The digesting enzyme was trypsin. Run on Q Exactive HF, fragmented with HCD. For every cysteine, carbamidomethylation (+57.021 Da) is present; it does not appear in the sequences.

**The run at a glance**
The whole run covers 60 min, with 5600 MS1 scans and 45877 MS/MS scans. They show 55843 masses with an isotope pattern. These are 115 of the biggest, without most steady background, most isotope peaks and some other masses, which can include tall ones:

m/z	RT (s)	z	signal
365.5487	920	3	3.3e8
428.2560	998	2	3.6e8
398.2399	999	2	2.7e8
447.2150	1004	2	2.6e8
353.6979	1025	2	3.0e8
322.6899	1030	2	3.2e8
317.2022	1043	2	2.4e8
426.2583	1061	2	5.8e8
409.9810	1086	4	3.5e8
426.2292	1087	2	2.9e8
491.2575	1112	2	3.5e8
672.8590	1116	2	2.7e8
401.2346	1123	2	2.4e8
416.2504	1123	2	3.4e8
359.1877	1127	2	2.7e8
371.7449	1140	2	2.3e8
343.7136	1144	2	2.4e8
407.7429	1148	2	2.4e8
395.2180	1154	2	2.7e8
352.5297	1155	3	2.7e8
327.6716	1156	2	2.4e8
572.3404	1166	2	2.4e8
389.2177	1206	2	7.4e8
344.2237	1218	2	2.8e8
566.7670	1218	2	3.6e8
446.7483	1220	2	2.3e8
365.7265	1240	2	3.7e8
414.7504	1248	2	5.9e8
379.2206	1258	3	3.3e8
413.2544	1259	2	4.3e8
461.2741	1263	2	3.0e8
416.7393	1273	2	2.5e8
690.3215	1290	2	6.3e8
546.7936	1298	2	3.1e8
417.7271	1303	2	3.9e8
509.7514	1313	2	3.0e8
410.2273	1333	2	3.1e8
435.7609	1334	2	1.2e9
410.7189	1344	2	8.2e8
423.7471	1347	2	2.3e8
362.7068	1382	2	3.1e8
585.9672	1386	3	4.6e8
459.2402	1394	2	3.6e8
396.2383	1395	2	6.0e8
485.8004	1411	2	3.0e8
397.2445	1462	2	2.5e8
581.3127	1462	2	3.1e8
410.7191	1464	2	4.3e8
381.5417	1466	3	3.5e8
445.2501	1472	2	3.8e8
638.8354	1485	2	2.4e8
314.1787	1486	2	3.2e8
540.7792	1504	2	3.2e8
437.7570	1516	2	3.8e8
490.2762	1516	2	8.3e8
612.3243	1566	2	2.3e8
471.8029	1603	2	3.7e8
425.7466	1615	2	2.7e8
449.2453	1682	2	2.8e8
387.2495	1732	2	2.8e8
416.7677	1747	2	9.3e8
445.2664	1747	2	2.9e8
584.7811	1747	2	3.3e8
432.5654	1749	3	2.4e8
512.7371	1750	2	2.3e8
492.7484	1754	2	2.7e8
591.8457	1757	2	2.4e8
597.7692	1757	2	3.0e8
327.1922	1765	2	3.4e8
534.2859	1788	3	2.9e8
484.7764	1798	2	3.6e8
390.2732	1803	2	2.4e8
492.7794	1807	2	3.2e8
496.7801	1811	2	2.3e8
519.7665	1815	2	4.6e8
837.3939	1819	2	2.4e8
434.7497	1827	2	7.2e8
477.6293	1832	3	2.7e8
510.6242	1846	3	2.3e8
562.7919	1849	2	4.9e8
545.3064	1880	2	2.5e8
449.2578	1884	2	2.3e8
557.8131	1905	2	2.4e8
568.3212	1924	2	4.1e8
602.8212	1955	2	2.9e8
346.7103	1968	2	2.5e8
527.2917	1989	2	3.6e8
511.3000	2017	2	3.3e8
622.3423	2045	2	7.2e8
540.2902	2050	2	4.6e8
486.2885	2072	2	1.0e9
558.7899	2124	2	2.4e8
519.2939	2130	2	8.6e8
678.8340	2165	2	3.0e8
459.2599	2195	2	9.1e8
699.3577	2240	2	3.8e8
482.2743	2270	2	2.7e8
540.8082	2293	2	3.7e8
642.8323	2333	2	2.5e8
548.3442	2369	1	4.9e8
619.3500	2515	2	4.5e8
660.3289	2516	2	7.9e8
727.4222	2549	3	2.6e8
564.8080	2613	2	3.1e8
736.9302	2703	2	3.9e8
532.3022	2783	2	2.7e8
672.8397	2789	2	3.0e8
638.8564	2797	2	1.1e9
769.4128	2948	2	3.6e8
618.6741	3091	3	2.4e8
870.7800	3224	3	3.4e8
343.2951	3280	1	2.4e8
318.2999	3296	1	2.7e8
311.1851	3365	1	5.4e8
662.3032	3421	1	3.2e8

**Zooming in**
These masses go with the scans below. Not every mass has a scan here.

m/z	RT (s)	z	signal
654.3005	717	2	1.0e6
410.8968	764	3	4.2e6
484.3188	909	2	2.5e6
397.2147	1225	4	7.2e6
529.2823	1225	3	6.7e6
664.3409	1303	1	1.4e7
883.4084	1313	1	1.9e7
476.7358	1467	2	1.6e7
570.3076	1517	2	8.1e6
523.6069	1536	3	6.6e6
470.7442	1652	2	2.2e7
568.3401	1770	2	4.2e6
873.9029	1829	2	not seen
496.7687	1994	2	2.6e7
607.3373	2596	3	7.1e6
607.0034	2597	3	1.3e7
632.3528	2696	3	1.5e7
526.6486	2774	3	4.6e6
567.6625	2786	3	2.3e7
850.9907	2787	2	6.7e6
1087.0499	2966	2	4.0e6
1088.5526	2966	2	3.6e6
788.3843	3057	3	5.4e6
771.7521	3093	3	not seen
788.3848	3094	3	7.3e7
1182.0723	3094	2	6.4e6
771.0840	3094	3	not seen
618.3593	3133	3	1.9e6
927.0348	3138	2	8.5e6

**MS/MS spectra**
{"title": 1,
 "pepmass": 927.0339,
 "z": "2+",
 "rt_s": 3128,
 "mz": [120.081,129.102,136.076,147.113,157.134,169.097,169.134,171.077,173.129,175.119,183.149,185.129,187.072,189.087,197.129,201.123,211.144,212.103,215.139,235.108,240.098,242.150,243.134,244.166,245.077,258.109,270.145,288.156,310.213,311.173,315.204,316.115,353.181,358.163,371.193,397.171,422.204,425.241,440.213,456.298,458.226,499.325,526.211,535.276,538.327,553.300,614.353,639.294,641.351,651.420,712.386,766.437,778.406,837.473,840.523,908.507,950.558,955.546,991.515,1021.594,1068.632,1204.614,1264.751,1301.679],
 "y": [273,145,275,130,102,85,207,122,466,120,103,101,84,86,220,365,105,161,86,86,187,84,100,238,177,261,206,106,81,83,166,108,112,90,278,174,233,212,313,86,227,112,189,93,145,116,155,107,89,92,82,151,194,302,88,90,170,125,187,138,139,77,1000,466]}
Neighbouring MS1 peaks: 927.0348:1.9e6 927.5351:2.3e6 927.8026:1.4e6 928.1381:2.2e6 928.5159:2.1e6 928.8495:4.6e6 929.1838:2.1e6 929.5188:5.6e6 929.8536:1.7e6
First choice: SISTSLPVLDLIDAIAPK
Confidence: near certain, 99%
Ions assigned:
  129.102 y1-18
  147.113 y1
  173.129 a2
  201.123 b2
  244.166 y2
  270.145 b3-18
  288.156 b3
  310.213 LPV internal
  315.204 y3
  371.193 b4-18
  425.241 PVLD internal
  458.226 b5-18
  499.325 y5
  538.327 PVLDL internal
  614.353 y6
  840.523 y8
  955.546 y9
  1068.632 y10
  1264.751 y12

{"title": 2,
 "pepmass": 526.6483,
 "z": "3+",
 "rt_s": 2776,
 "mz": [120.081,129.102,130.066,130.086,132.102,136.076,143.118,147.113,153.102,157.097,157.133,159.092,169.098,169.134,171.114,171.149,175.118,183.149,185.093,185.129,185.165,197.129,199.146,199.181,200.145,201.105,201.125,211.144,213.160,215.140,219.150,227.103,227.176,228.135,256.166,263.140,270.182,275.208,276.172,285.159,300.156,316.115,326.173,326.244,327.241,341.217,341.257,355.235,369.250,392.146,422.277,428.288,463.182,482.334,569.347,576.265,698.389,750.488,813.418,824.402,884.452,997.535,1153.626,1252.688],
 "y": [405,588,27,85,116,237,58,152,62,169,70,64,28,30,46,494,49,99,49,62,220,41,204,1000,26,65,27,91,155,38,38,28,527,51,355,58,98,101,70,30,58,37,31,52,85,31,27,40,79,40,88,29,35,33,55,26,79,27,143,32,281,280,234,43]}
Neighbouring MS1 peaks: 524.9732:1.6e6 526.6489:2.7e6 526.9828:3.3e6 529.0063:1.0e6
First choice: LLVVGVLADEFFKK
Confidence: near certain, 99%
Ions assigned:
  120.081 imm. F
  129.102 y1-18
  130.086 y1-17
  147.113 y1
  157.097 VG internal
  157.133 LA-28 internal
  171.149 VV-28 internal
  185.129 LA internal
  185.165 LV-28 internal
  199.146 VV internal
  199.181 a2
  213.160 LV internal
  227.176 b2
  256.166 VVG internal
  270.182 GVL internal
  275.208 y2
  276.172 FK internal
  300.156 LAD internal
  316.115 ADE internal
  326.244 b3
  341.217 GVLA internal
  355.235 VVGV internal
  369.250 LVVG internal
  392.146 DEF internal
  422.277 y3
  463.182 ADEF internal
  482.334 b5
  569.347 y4
  698.389 y5
  813.418 y6
  884.452 y7
  997.535 y8
  1153.626 y10
  1252.688 y11

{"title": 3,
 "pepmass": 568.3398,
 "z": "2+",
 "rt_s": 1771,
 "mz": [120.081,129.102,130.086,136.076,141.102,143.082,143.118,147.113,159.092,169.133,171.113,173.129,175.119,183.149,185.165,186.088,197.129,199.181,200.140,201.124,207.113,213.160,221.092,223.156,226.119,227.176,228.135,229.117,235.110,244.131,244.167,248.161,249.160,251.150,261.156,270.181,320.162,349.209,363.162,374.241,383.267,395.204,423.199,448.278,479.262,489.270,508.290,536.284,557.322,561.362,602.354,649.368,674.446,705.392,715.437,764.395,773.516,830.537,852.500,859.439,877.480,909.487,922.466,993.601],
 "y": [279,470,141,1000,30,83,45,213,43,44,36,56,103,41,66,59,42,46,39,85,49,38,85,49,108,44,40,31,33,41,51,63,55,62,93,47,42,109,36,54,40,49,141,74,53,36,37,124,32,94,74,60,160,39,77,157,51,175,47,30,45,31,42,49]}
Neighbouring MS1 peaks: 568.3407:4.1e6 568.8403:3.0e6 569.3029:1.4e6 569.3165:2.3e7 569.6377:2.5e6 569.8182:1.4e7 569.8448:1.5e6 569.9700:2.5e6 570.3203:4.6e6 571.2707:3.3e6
First choice: AAYGVILVTTK
Confidence: toss-up, 50%
Next best: AAYGVIIVTTK (toss-up, 50%)
Leucine and isoleucine cannot be told apart here.
Ions assigned under the best match:
  129.102 y1-18
  130.086 y1-17
  136.076 imm. Y
  143.082 b2
  147.113 y1
  248.161 y2
  270.181 GVI internal
  320.162 YGV internal
  349.209 y3
  383.267 GVIL internal
  448.278 y4
  561.362 y5
  674.446 y6
  773.516 y7
  830.537 y8
  993.601 y9

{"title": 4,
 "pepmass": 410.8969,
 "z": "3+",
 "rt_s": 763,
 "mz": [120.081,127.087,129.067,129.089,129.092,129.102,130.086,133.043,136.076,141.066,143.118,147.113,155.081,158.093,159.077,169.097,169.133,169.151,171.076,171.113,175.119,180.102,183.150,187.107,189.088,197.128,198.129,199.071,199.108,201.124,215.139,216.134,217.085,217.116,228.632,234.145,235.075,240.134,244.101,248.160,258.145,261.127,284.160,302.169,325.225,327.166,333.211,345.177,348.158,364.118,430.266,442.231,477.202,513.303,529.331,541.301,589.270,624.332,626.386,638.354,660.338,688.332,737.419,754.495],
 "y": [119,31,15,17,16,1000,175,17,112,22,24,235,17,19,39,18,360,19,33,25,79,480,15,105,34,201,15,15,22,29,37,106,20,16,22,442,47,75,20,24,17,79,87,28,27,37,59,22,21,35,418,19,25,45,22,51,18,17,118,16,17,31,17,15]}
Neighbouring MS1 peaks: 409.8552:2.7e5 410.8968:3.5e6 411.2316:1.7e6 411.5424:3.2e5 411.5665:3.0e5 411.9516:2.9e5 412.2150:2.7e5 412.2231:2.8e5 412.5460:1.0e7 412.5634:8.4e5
First choice: LM(ox)SEKPVPVSK
Confidence: near certain, 99%
Ions assigned:
  129.102 y1-18
  130.086 y1-17
  147.113 y1
  197.128 b2-64
  198.129 b2-64 iso1
  216.134 y2-18
  217.116 y2-17
  234.145 y2
  261.127 b2
  284.160 b3-64
  325.225 KPV internal
  327.166 SEK-18 internal
  333.211 y3
  345.177 SEK internal
  348.158 b3
  364.118 M(ox)SE internal
  430.266 y4
  442.231 SEKP internal
  477.202 b4
  529.331 y5
  541.301 b5-64
  626.386 y6
  638.354 b6-64
  737.419 b7-64

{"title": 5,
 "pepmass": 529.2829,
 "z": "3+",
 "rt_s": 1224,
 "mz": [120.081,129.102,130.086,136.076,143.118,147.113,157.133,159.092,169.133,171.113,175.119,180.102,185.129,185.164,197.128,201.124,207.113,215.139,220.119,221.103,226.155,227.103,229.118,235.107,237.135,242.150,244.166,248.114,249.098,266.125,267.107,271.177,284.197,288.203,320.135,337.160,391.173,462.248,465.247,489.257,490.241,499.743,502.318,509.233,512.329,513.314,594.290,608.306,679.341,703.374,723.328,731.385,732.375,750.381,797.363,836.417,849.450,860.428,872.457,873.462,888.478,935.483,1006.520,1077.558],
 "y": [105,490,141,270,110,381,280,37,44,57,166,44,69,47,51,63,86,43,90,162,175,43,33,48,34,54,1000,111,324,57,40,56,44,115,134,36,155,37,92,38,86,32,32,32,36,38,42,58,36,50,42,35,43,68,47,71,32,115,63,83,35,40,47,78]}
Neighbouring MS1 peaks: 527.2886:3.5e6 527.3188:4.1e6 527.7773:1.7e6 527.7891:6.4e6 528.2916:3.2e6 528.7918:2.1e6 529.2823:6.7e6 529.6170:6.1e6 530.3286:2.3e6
First choice: QHAAVLEEHVLDPK
Confidence: very likely, 90%
Ions assigned:
  129.102 y1-18
  130.086 y1-17
  143.118 AV-28 internal
  147.113 y1
  171.113 AV internal
  180.102 y3(2+)
  201.124 LD-28 internal
  226.155 y2-18
  229.118 LD internal
  237.135 HV internal
  242.150 AAV internal
  244.166 y2
  248.114 b2-18
  249.098 b2-17
  266.125 b2
  267.107 EH internal
  284.197 AVL internal
  320.135 b3-17
  337.160 b3
  391.173 b4-17
  465.247 HVLD internal
  489.257 b5-18
  490.241 b5-17
  499.743 b9-17(2+)
  509.233 LEEH internal
  731.385 b7-18
  860.428 b8-18

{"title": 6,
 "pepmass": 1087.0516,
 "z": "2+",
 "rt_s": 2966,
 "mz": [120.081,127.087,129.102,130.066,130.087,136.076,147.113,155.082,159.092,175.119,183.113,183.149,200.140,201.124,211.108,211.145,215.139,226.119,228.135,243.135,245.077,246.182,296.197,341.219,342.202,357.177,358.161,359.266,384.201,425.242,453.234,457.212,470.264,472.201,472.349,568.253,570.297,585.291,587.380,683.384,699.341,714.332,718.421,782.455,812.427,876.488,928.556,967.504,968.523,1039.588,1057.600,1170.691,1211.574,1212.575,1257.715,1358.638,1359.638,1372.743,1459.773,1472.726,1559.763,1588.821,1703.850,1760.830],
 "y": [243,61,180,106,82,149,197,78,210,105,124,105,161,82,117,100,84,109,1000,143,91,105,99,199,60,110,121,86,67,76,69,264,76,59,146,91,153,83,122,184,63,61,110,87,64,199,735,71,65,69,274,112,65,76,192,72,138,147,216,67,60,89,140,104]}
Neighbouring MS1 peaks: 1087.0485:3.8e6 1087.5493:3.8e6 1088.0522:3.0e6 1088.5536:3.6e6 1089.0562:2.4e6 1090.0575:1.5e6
First choice: LNLEDESDSLEPLMDLLVK
Confidence: near certain, 99%
Ions assigned:
  129.102 y1-18
  130.087 y1-17
  147.113 y1
  183.113 SL-18 internal
  183.149 PL-28 internal
  200.140 a2
  201.124 SL internal
  211.108 b2-17
  211.145 PL internal
  215.139 LE-28 internal
  228.135 b2
  243.135 LE internal
  245.077 ED internal
  246.182 y2
  341.219 b3
  342.202 DLL internal
  357.177 NLE internal
  358.161 LED internal
  359.266 y3
  453.234 b4-17
  457.212 PLMD internal
  470.264 b4
  472.201 NLED internal
  472.349 y4
  570.297 PLMDL internal
  585.291 b5
  587.380 y5
  683.384 PLMDLL internal
  714.332 b6
  718.421 y6
  928.556 y8
  1039.588 y9-18
  1057.600 y9
  1170.691 y10
  1257.715 y11
  1372.743 y12
  1459.773 y13
  1588.821 y14
  1703.850 y15

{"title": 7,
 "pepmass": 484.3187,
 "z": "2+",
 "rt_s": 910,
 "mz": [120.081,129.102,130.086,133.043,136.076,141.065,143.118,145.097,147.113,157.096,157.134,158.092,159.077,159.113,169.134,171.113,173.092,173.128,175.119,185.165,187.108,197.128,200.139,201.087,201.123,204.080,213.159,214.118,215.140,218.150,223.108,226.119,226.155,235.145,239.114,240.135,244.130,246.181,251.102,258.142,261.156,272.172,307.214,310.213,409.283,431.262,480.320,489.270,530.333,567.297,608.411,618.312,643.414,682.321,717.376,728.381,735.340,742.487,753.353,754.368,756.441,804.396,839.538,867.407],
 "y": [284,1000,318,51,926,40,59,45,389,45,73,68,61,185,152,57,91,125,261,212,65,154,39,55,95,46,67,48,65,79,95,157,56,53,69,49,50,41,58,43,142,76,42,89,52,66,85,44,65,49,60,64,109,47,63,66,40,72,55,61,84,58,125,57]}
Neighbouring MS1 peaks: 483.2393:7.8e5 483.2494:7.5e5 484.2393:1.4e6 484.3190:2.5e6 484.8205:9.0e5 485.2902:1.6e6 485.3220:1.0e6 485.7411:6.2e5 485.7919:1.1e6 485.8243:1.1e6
First choice: KPVIVAVNK
Confidence: near certain, 99%
Ions assigned:
  129.102 y1-18
  130.086 y1-17
  147.113 y1
  226.155 b2
  244.130 y2-17
  261.156 y2
  307.214 b3-18
  431.262 y4
  530.333 y5
  608.411 b6
  643.414 y6
  742.487 y7
  839.538 y8

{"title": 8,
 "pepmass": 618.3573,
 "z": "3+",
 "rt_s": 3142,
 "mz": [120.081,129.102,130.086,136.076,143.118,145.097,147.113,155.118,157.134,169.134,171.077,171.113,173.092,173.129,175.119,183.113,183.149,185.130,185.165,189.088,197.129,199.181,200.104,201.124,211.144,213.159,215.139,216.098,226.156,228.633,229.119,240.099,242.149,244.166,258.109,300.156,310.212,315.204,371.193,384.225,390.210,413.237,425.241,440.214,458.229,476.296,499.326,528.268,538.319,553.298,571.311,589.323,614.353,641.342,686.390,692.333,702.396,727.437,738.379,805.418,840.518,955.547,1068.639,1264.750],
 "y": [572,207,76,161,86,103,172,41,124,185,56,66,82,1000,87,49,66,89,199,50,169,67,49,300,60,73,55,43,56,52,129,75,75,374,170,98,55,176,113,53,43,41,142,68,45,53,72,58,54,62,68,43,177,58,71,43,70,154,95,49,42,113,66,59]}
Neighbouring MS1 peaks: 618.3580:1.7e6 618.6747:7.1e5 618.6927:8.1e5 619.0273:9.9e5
The same neutral mass as scan 1, at another charge and at about the same time. Recurring here: that scan's y2, y3, y5, y6, y8, y9, y10 and y12.
First choice: SISTSLPVLDLIDAIAPK
Confidence: near certain, 99%
Ions assigned:
  129.102 y1-18
  130.086 y1-17
  147.113 y1
  157.134 AI-28 internal
  169.134 PV-28 internal
  171.077 ST-18 internal
  173.129 a2
  183.113 b2-18
  183.149 LP-28 internal
  185.130 AI internal
  185.165 VL-28 internal
  189.088 ST internal
  197.129 PV internal
  201.124 b2
  211.144 LP internal
  213.159 VL internal
  226.156 y2-18
  229.119 LD internal
  244.166 y2
  300.156 IDA internal
  310.212 LPV internal
  315.204 y3
  371.193 b4-18
  413.237 LIDA internal
  425.241 PVLD internal
  458.229 b5-18
  499.326 y5
  571.311 b6-18
  589.323 b6
  614.353 y6
  727.437 y7
  840.518 y8
  955.547 y9
  1068.639 y10
  1264.750 y12

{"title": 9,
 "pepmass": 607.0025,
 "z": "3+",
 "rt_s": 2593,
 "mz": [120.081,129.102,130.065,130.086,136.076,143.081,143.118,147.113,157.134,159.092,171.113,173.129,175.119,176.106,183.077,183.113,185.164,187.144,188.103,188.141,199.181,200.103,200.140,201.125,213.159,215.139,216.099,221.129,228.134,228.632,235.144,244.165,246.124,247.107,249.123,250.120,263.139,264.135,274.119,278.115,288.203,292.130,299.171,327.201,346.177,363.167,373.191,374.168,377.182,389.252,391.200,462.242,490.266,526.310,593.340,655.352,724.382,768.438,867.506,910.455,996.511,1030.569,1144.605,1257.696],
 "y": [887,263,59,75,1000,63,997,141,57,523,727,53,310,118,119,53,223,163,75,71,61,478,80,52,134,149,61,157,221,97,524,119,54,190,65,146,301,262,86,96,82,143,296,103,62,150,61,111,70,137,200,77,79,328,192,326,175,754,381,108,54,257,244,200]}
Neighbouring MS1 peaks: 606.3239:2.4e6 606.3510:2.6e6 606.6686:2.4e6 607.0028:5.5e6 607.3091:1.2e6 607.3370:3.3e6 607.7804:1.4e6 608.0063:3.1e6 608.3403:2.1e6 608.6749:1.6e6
First choice: VAQYVLNYVLEHTLR with an M+1 precursor
Confidence: near certain, 99%
Ions assigned:
  136.076 imm. Y
  143.118 a2
  171.113 b2
  175.119 y1
  185.164 VL-28 internal
  187.144 TL-28 internal
  200.103 AQ internal
  200.140 LN-28 internal
  213.159 VL internal
  215.139 TL internal
  228.134 LN internal
  235.144 YV-28 internal
  250.120 NY-28 internal
  263.139 YV internal
  264.135 QY-28 internal
  278.115 NY internal
  288.203 y2
  292.130 QY internal
  299.171 b3
  327.201 VLN internal
  363.167 AQY internal
  377.182 NYV internal
  389.252 y3
  391.200 QYV internal
  490.266 YVLN internal
  526.310 y4
  655.352 y5
  768.438 y6
  867.506 y7
  1030.569 y8
  1144.605 y9
  1257.696 y10

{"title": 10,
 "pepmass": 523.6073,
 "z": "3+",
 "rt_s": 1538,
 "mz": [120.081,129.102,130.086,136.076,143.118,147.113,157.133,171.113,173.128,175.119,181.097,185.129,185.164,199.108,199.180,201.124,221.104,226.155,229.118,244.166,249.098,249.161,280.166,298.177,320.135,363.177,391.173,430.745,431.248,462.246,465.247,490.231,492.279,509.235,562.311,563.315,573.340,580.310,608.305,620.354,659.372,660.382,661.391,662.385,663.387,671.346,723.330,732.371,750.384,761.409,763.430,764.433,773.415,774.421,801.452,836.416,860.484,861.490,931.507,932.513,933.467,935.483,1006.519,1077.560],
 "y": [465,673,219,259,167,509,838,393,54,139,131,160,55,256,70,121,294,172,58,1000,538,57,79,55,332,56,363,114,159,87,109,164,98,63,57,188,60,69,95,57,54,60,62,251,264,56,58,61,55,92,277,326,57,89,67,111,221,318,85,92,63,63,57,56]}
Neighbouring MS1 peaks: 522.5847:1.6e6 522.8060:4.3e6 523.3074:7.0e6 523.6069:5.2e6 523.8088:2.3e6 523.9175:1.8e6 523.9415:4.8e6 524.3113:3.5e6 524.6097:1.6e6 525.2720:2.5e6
Against scan 5, this peptide measures about 17.03 Da lighter. The peaks in common include that scan's y1 and y2. Shifted by that mass: scan 5's b2 to 249.098, b3 to 320.135.
First choice: (pyro)-QHAAVLEEHVLDPK
Confidence: near certain, 99%
Ions assigned:
  129.102 y1-18
  130.086 y1-17
  147.113 y1
  221.104 a2
  226.155 y2-18
  244.166 y2
  249.098 b2
  320.135 b3
  363.177 a4
  391.173 b4
  465.247 HVLD internal
  509.235 LEEH internal
  732.371 b7

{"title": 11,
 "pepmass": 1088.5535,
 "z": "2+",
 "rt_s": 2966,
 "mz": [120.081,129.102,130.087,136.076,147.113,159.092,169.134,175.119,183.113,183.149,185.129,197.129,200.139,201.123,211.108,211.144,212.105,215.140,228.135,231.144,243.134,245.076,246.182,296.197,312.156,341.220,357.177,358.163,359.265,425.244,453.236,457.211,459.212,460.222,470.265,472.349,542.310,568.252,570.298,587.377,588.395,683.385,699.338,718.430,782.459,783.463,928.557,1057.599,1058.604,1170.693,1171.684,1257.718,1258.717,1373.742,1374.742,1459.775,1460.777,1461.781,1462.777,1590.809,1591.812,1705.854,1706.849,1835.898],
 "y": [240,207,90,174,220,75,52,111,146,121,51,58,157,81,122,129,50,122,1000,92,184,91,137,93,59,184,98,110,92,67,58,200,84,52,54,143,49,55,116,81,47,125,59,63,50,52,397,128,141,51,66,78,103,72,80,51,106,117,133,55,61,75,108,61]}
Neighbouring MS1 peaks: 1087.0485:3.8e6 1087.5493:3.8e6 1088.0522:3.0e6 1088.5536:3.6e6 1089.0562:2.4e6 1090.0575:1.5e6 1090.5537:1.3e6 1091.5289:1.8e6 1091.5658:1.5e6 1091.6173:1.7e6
First choice: LNLEDESDSLEPLMDLLVK with an M+3 precursor
Confidence: near certain, 99%
Ions assigned:
  129.102 y1-18
  130.087 y1-17
  147.113 y1
  183.113 SL-18 internal
  183.149 PL-28 internal
  200.139 a2
  201.123 SL internal
  211.108 b2-17
  211.144 PL internal
  215.140 LE-28 internal
  228.135 b2
  243.134 LE internal
  245.076 ED internal
  246.182 y2
  341.220 b3
  357.177 NLE internal
  358.163 LED internal
  359.265 y3
  453.236 b4-17
  457.211 PLMD internal
  470.265 b4
  472.349 y4
  570.298 PLMDL internal
  587.377 y5
  683.385 PLMDLL internal
  928.557 y8
  1057.599 y9
  1058.604 y9 iso1
  1170.693 y10
  1257.718 y11
  1258.717 y11 iso1
  1459.775 y13
  1460.777 y13 iso1
  1461.781 y13 iso2
  1462.777 y13 iso3

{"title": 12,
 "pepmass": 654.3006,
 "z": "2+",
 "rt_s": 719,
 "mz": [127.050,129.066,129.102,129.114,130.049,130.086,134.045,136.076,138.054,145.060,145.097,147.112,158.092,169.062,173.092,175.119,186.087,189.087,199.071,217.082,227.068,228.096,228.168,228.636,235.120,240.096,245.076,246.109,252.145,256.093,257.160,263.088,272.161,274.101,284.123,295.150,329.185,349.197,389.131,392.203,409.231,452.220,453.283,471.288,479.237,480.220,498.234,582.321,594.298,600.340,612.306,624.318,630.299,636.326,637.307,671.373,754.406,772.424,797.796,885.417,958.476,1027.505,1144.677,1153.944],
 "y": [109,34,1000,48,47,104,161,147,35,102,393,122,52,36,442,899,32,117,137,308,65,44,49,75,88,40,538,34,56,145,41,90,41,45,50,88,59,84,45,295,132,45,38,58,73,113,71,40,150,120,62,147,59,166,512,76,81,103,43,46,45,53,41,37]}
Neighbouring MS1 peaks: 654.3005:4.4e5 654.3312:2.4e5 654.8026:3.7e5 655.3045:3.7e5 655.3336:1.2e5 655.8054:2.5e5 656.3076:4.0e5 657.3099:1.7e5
First choice: TAVKAEATEGSED
Confidence: near certain, 98%
Ions assigned:
  134.045 y1
  145.097 a2
  173.092 b2
  245.076 y2-18
  256.093 EGS-18 internal
  263.088 y2
  272.161 b3
  274.101 EGS internal
  329.185 KAE internal
  389.131 y4-18
  453.283 b5-18
  471.288 b5
  582.321 b6-18
  600.340 b6
  671.373 b7
  754.406 b8-18
  772.424 b8
  958.476 b10
  1027.505 b11-18

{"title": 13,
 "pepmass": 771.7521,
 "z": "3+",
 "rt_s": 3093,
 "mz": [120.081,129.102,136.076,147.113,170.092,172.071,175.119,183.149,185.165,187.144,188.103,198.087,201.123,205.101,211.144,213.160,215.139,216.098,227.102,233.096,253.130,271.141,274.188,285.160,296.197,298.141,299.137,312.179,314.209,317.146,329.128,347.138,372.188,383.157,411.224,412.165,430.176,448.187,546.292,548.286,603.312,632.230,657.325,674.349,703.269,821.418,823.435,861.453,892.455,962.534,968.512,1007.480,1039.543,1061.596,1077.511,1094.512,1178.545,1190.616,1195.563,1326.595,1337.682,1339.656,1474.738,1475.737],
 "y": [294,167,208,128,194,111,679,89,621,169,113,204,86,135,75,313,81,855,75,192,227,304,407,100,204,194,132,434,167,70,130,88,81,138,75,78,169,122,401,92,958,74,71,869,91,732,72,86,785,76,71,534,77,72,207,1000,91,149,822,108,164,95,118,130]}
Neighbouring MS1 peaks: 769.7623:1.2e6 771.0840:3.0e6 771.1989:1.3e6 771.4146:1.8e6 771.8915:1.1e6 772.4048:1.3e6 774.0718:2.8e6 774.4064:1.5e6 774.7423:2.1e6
First choice: LVTLPEAIHFLTDMEVLDVR with an M+2 precursor
Confidence: very likely, 90%
Ions assigned:
  120.081 imm. F
  175.119 y1
  185.165 a2
  213.160 b2
  274.188 y2
  296.197 b3-18
  298.141 PEA internal
  314.209 b3
  372.188 y3-17
  411.224 LPEA internal
  548.286 PEAIH internal
  821.418 y14-17(2+)
  861.453 y7
  1190.616 y10
  1337.682 y11
  1474.738 y12
  1475.737 y12 iso1

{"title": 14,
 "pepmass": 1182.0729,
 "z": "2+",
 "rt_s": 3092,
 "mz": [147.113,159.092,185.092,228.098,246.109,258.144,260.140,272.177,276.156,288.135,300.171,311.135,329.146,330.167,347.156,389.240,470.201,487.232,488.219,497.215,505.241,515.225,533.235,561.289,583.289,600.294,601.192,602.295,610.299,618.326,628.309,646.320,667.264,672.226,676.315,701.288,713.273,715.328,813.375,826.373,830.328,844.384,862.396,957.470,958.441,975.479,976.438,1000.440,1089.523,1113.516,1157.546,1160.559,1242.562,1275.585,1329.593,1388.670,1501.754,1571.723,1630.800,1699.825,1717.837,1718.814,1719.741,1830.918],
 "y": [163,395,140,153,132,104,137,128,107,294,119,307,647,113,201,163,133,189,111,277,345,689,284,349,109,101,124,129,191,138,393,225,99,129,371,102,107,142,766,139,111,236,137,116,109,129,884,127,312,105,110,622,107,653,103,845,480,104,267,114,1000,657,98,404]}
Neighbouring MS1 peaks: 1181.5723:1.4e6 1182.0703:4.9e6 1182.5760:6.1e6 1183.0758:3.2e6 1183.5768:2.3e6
First choice: SGTTWLSEILDAIYHDGDLEK
Confidence: near certain, 99%
Ions assigned:
  147.113 y1
  159.092 imm. W
  228.098 b3-18
  246.109 b3
  258.144 y2-18
  260.140 TW-28 internal
  272.177 WL-28 internal
  276.156 y2
  288.135 TW internal
  300.171 WL internal
  329.146 b4-18
  330.167 LSE internal
  347.156 b4
  389.240 y3
  505.241 a5
  515.225 b5-18
  533.235 b5
  561.289 y5
  618.326 a6
  628.309 b6-18
  646.320 b6
  676.315 y6
  813.375 y7
  844.384 b8-18
  862.396 b8
  957.470 b9-18
  975.479 b9
  976.438 y8
  1089.523 y9
  1160.559 y10
  1275.585 y11
  1388.670 y12
  1501.754 y13
  1630.800 y14
  1699.825 y15-18
  1717.837 y15
  1830.918 y16

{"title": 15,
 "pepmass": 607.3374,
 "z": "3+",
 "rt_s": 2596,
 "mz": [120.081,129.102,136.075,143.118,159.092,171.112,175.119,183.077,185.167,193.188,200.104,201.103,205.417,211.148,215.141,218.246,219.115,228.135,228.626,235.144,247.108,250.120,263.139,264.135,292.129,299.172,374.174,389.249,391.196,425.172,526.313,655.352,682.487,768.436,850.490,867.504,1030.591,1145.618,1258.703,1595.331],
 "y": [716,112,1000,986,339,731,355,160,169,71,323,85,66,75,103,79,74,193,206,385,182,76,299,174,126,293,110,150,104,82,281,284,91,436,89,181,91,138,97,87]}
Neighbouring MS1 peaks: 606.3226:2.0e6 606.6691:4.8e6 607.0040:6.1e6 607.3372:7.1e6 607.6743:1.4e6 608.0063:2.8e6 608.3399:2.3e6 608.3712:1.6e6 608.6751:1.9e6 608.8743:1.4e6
First choice: VAQYVLNYVLEHTLR with an M+2 precursor
Confidence: near certain, 99%
Ions assigned:
  136.075 imm. Y
  143.118 a2
  171.112 b2
  175.119 y1
  200.104 AQ internal
  228.135 LN internal
  235.144 YV-28 internal
  263.139 YV internal
  264.135 QY-28 internal
  292.129 QY internal
  299.172 b3
  389.249 y3
  391.196 QYV internal
  526.313 y4
  655.352 y5
  768.436 y6
  867.504 y7

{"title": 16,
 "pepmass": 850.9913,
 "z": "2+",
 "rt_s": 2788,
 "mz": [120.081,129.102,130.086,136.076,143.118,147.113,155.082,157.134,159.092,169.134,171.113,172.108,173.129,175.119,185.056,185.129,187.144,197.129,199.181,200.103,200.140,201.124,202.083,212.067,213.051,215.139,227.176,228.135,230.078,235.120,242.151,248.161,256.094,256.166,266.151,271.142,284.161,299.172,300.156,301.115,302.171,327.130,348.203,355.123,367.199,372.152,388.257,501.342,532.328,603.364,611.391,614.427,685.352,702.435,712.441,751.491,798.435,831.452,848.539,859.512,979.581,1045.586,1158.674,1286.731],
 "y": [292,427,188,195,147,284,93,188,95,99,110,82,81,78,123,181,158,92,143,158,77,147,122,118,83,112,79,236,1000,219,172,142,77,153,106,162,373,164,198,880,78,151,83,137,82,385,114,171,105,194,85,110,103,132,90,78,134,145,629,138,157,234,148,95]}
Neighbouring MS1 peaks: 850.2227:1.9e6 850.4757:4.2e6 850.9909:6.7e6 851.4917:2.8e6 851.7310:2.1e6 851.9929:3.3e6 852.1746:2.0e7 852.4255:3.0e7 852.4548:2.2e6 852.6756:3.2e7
First choice: LSTIQLWFTHLITK
Confidence: near certain, 99%
Ions assigned:
  120.081 imm. F
  129.102 y1-18
  130.086 y1-17
  147.113 y1
  159.092 imm. W
  173.129 a2
  201.124 b2
  248.161 y2
  284.161 b3-18
  302.171 b3
  611.391 y5
  712.441 y6
  859.512 y7
  1045.586 y8
  1158.674 y9
  1286.731 y10

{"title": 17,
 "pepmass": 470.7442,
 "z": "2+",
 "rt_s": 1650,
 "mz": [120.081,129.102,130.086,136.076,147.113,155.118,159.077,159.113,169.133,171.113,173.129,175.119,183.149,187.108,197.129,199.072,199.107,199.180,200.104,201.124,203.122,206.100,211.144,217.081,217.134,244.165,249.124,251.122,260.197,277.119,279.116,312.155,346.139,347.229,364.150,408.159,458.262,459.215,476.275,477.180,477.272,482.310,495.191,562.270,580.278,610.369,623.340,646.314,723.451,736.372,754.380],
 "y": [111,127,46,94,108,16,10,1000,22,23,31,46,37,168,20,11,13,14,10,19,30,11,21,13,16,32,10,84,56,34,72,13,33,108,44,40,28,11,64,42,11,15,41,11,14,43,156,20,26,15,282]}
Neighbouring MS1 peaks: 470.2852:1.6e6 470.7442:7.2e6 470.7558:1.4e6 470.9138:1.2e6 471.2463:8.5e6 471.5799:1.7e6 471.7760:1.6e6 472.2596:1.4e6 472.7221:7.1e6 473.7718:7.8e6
First choice: SVMFESLK
Confidence: near certain, 99%
Ions assigned:
  120.081 imm. F
  129.102 y1-18
  130.086 y1-17
  147.113 y1
  159.113 a2
  173.129 SL-28 internal
  187.108 b2
  199.072 ES-18 internal
  201.124 SL internal
  217.081 ES internal
  249.124 FE-28 internal
  251.122 MF-28 internal
  260.197 y2
  277.119 FE internal
  279.116 MF internal
  346.139 FES-18 internal
  347.229 y3
  364.150 FES internal
  408.159 MFE internal
  458.262 y4-18
  476.275 y4
  495.191 MFES internal
  623.340 y5
  736.372 y6-18
  754.380 y6

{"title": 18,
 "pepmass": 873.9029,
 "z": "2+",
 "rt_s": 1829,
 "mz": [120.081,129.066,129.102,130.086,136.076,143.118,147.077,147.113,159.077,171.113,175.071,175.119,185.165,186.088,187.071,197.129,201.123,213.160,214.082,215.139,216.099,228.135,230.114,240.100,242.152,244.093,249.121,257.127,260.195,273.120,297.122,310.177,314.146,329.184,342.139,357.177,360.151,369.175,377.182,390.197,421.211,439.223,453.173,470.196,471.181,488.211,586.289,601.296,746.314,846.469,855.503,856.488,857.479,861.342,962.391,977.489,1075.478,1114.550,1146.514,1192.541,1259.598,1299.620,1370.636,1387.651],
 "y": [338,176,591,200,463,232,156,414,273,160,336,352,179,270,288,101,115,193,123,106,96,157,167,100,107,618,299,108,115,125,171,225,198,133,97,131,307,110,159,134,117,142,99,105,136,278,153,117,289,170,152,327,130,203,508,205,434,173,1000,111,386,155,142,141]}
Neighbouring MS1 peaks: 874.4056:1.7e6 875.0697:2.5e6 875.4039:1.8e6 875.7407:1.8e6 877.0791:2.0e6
First choice: SSGQQIALTDCFEYK
Confidence: near certain, 99%
Ions assigned:
  120.081 imm. F
  129.102 y1-18
  130.086 y1-17
  136.076 imm. Y
  147.077 a2
  147.113 y1
  175.071 b2
  186.088 GQ internal
  197.129 LT-18 internal
  214.082 b3-18
  215.139 LT internal
  242.152 QI internal
  257.127 QQ internal
  273.120 SGQ internal
  310.177 y2
  314.146 GQQ internal
  342.139 b4-18
  360.151 b4
  421.211 y3-18
  439.223 y3
  470.196 b5-18
  471.181 b5-17
  488.211 b5
  586.289 y4
  601.296 b6
  746.314 y5
  861.342 y6
  962.391 y7
  1075.478 y8
  1146.514 y9
  1259.598 y10
  1370.636 y11-17
  1387.651 y11

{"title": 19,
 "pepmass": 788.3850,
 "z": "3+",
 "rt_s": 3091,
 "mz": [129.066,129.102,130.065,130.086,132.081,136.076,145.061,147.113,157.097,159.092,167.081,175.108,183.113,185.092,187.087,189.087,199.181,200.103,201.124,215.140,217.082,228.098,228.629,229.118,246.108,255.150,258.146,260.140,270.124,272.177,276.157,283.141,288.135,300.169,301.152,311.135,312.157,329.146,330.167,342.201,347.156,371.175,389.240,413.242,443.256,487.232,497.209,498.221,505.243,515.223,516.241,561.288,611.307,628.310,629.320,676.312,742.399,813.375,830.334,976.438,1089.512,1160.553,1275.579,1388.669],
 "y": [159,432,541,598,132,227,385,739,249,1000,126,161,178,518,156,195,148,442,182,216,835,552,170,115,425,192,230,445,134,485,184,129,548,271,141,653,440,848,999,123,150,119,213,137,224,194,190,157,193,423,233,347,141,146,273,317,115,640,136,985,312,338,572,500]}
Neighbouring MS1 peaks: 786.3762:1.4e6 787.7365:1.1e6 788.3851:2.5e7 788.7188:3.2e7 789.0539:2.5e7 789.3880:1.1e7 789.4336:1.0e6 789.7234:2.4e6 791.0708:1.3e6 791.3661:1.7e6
Same neutral mass as scan 14, at another charge and at about the same time. The peaks in common include scan 14's y5, y6, y7, y8, y9, y10, y11 and y12.
First choice: SGTTWLSEILDAIYHDGDLEK
Confidence: near certain, 99%
Ions assigned:
  129.102 y1-18
  130.086 y1-17
  136.076 imm. Y
  145.061 b2
  147.113 y1
  159.092 imm. W
  183.113 LS-18 internal
  189.087 SE-28 internal
  201.124 LS internal
  217.082 SE internal
  228.098 b3-18
  229.118 LD internal
  246.108 b3
  258.146 y2-18
  260.140 TW-28 internal
  270.124 TW-18 internal
  272.177 WL-28 internal
  276.157 y2
  288.135 TW internal
  300.169 WL internal
  312.157 LSE-18 internal
  329.146 b4-18
  330.167 LSE internal
  342.201 ILD internal
  347.156 b4
  389.240 y3
  413.242 ILDA internal
  515.223 b5-18
  561.288 y5
  628.310 b6-18
  676.312 y6
  813.375 y7
  976.438 y8
  1089.512 y9
  1160.553 y10
  1275.579 y11
  1388.669 y12

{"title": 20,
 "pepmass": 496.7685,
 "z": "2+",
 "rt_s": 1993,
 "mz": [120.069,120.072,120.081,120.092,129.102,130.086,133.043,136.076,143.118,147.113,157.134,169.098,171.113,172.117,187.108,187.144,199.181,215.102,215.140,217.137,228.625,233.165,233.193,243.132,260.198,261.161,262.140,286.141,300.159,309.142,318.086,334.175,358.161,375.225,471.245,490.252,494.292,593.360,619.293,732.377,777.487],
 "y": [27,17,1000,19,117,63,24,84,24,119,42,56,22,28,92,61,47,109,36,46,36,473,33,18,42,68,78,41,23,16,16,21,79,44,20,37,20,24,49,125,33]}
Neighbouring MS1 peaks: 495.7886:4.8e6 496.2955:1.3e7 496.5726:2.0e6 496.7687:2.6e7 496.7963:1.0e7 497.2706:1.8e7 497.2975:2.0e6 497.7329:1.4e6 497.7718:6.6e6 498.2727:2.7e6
First choice: FILEDLDK
Confidence: near certain, 99%
Ions assigned:
  120.081 imm. F
  129.102 y1-18
  130.086 y1-17
  147.113 y1
  233.165 a2
  261.161 b2
  262.140 y2
  358.161 LED internal
  375.225 y3
  471.245 ILED internal
  490.252 y4
  619.293 y5
  732.377 y6

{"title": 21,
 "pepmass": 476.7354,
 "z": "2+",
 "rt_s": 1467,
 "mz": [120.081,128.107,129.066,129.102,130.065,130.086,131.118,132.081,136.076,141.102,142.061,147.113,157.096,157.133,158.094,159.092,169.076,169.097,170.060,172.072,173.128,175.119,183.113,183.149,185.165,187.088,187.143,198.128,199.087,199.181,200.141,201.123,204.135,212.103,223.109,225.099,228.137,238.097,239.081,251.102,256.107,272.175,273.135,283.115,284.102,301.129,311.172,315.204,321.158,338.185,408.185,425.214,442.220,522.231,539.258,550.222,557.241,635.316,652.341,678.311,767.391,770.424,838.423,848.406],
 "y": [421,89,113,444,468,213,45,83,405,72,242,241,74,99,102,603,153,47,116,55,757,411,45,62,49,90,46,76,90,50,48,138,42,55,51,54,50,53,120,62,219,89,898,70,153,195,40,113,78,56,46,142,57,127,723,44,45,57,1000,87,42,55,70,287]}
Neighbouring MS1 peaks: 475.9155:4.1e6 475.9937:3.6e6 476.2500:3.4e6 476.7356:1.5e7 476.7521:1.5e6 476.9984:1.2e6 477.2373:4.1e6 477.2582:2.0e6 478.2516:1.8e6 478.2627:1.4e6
First choice: NWINSYR
Confidence: near certain, 99%
Ions assigned:
  136.076 imm. Y
  158.094 y1-17
  159.092 imm. W
  175.119 y1
  223.109 SY-28 internal
  251.102 SY internal
  273.135 a2
  283.115 b2-18
  284.102 b2-17
  301.129 b2
  321.158 y2-17
  338.185 y2
  408.185 y3-17
  425.214 y3
  522.231 y4-17
  539.258 y4
  635.316 y5-17
  652.341 y5
  838.423 y6

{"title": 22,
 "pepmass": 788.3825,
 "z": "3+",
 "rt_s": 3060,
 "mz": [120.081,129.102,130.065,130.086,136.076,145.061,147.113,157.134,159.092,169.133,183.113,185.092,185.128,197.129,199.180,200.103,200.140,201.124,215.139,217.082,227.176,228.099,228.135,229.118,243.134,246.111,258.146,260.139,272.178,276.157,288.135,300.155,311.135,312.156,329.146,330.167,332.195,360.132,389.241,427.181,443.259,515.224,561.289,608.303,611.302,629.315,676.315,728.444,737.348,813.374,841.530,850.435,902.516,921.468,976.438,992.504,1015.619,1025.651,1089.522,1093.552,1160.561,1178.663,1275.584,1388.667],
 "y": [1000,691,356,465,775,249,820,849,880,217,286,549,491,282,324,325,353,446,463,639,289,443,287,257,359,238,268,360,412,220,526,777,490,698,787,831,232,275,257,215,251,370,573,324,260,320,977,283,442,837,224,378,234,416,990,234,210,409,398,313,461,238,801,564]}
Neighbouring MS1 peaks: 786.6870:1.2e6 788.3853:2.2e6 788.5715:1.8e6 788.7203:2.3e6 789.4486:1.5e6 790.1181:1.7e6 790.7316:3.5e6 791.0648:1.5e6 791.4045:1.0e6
Same neutral mass as scan 14, in a different charge state. The peaks in common include that scan's y5, y6, y7, y8, y9, y10, y11 and y12.
First choice: SGTTWLSEILDAIYHDGDLEK
Confidence: near certain, 99%
Ions assigned:
  129.102 y1-18
  130.086 y1-17
  136.076 imm. Y
  145.061 b2
  147.113 y1
  157.134 AI-28 internal
  159.092 imm. W
  183.113 LS-18 internal
  185.128 AI internal
  199.180 IL-28 internal
  201.124 LS internal
  215.139 EI-28 internal
  217.082 SE internal
  227.176 IL internal
  228.099 b3-18
  229.118 LD internal
  243.134 EI internal
  246.111 b3
  258.146 y2-18
  260.139 TW-28 internal
  276.157 y2
  288.135 TW internal
  300.155 LDA internal
  312.156 LSE-18 internal
  329.146 b4-18
  330.167 LSE internal
  389.241 y3
  515.224 b5-18
  561.289 y5
  676.315 y6
  813.374 y7
  976.438 y8
  1089.522 y9
  1160.561 y10
  1275.584 y11
  1388.667 y12

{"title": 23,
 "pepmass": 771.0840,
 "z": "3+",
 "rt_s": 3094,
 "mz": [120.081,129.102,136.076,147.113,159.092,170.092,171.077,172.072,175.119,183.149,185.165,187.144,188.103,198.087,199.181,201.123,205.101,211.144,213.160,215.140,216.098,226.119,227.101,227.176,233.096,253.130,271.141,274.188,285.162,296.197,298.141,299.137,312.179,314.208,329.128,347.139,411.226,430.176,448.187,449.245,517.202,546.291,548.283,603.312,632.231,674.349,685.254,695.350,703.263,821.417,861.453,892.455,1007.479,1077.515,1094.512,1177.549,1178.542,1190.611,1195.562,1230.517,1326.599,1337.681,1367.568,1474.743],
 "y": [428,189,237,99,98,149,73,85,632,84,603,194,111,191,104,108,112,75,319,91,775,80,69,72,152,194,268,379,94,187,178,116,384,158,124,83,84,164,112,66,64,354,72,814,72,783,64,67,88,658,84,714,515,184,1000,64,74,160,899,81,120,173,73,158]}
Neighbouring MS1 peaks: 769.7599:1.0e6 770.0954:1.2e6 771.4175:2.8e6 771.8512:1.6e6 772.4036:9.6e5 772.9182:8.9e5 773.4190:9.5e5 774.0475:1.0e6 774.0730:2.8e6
First choice: LVTLPEAIHFLTDMEVLDVR
Confidence: very likely, 90%
Ions assigned:
  120.081 imm. F
  175.119 y1
  185.165 a2
  213.160 b2
  274.188 y2
  296.197 b3-18
  298.141 PEA internal
  314.208 b3
  411.226 LPEA internal
  548.283 PEAIH internal
  695.350 PEAIHF internal
  821.417 y14-17(2+)
  861.453 y7
  1190.611 y10
  1337.681 y11
  1474.743 y12

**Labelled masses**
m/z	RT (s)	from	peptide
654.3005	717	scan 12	TAVKAEATEGSED
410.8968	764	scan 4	LM(ox)SEKPVPVSK
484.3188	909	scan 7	KPVIVAVNK
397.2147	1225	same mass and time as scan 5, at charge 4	QHAAVLEEHVLDPK
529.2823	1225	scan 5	QHAAVLEEHVLDPK
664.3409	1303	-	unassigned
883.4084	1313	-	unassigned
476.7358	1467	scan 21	NWINSYR
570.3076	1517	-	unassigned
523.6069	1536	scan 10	(pyro)-QHAAVLEEHVLDPK
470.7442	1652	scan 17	SVMFESLK
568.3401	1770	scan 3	AAYGVILVTTK (I or L uncertain)
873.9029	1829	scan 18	SSGQQIALTDCFEYK
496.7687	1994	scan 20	FILEDLDK
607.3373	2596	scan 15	VAQYVLNYVLEHTLR with an M+2 precursor
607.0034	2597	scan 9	VAQYVLNYVLEHTLR with an M+1 precursor
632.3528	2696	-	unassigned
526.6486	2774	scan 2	LLVVGVLADEFFKK
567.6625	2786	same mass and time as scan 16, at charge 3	LSTIQLWFTHLITK
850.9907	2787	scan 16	LSTIQLWFTHLITK
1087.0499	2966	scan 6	LNLEDESDSLEPLMDLLVK
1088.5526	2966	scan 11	LNLEDESDSLEPLMDLLVK with an M+3 precursor
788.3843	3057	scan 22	SGTTWLSEILDAIYHDGDLEK
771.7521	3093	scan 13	LVTLPEAIHFLTDMEVLDVR with an M+2 precursor
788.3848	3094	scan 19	SGTTWLSEILDAIYHDGDLEK
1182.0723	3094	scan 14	SGTTWLSEILDAIYHDGDLEK
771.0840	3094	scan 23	LVTLPEAIHFLTDMEVLDVR
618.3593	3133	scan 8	SISTSLPVLDLIDAIAPK
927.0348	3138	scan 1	SISTSLPVLDLIDAIAPK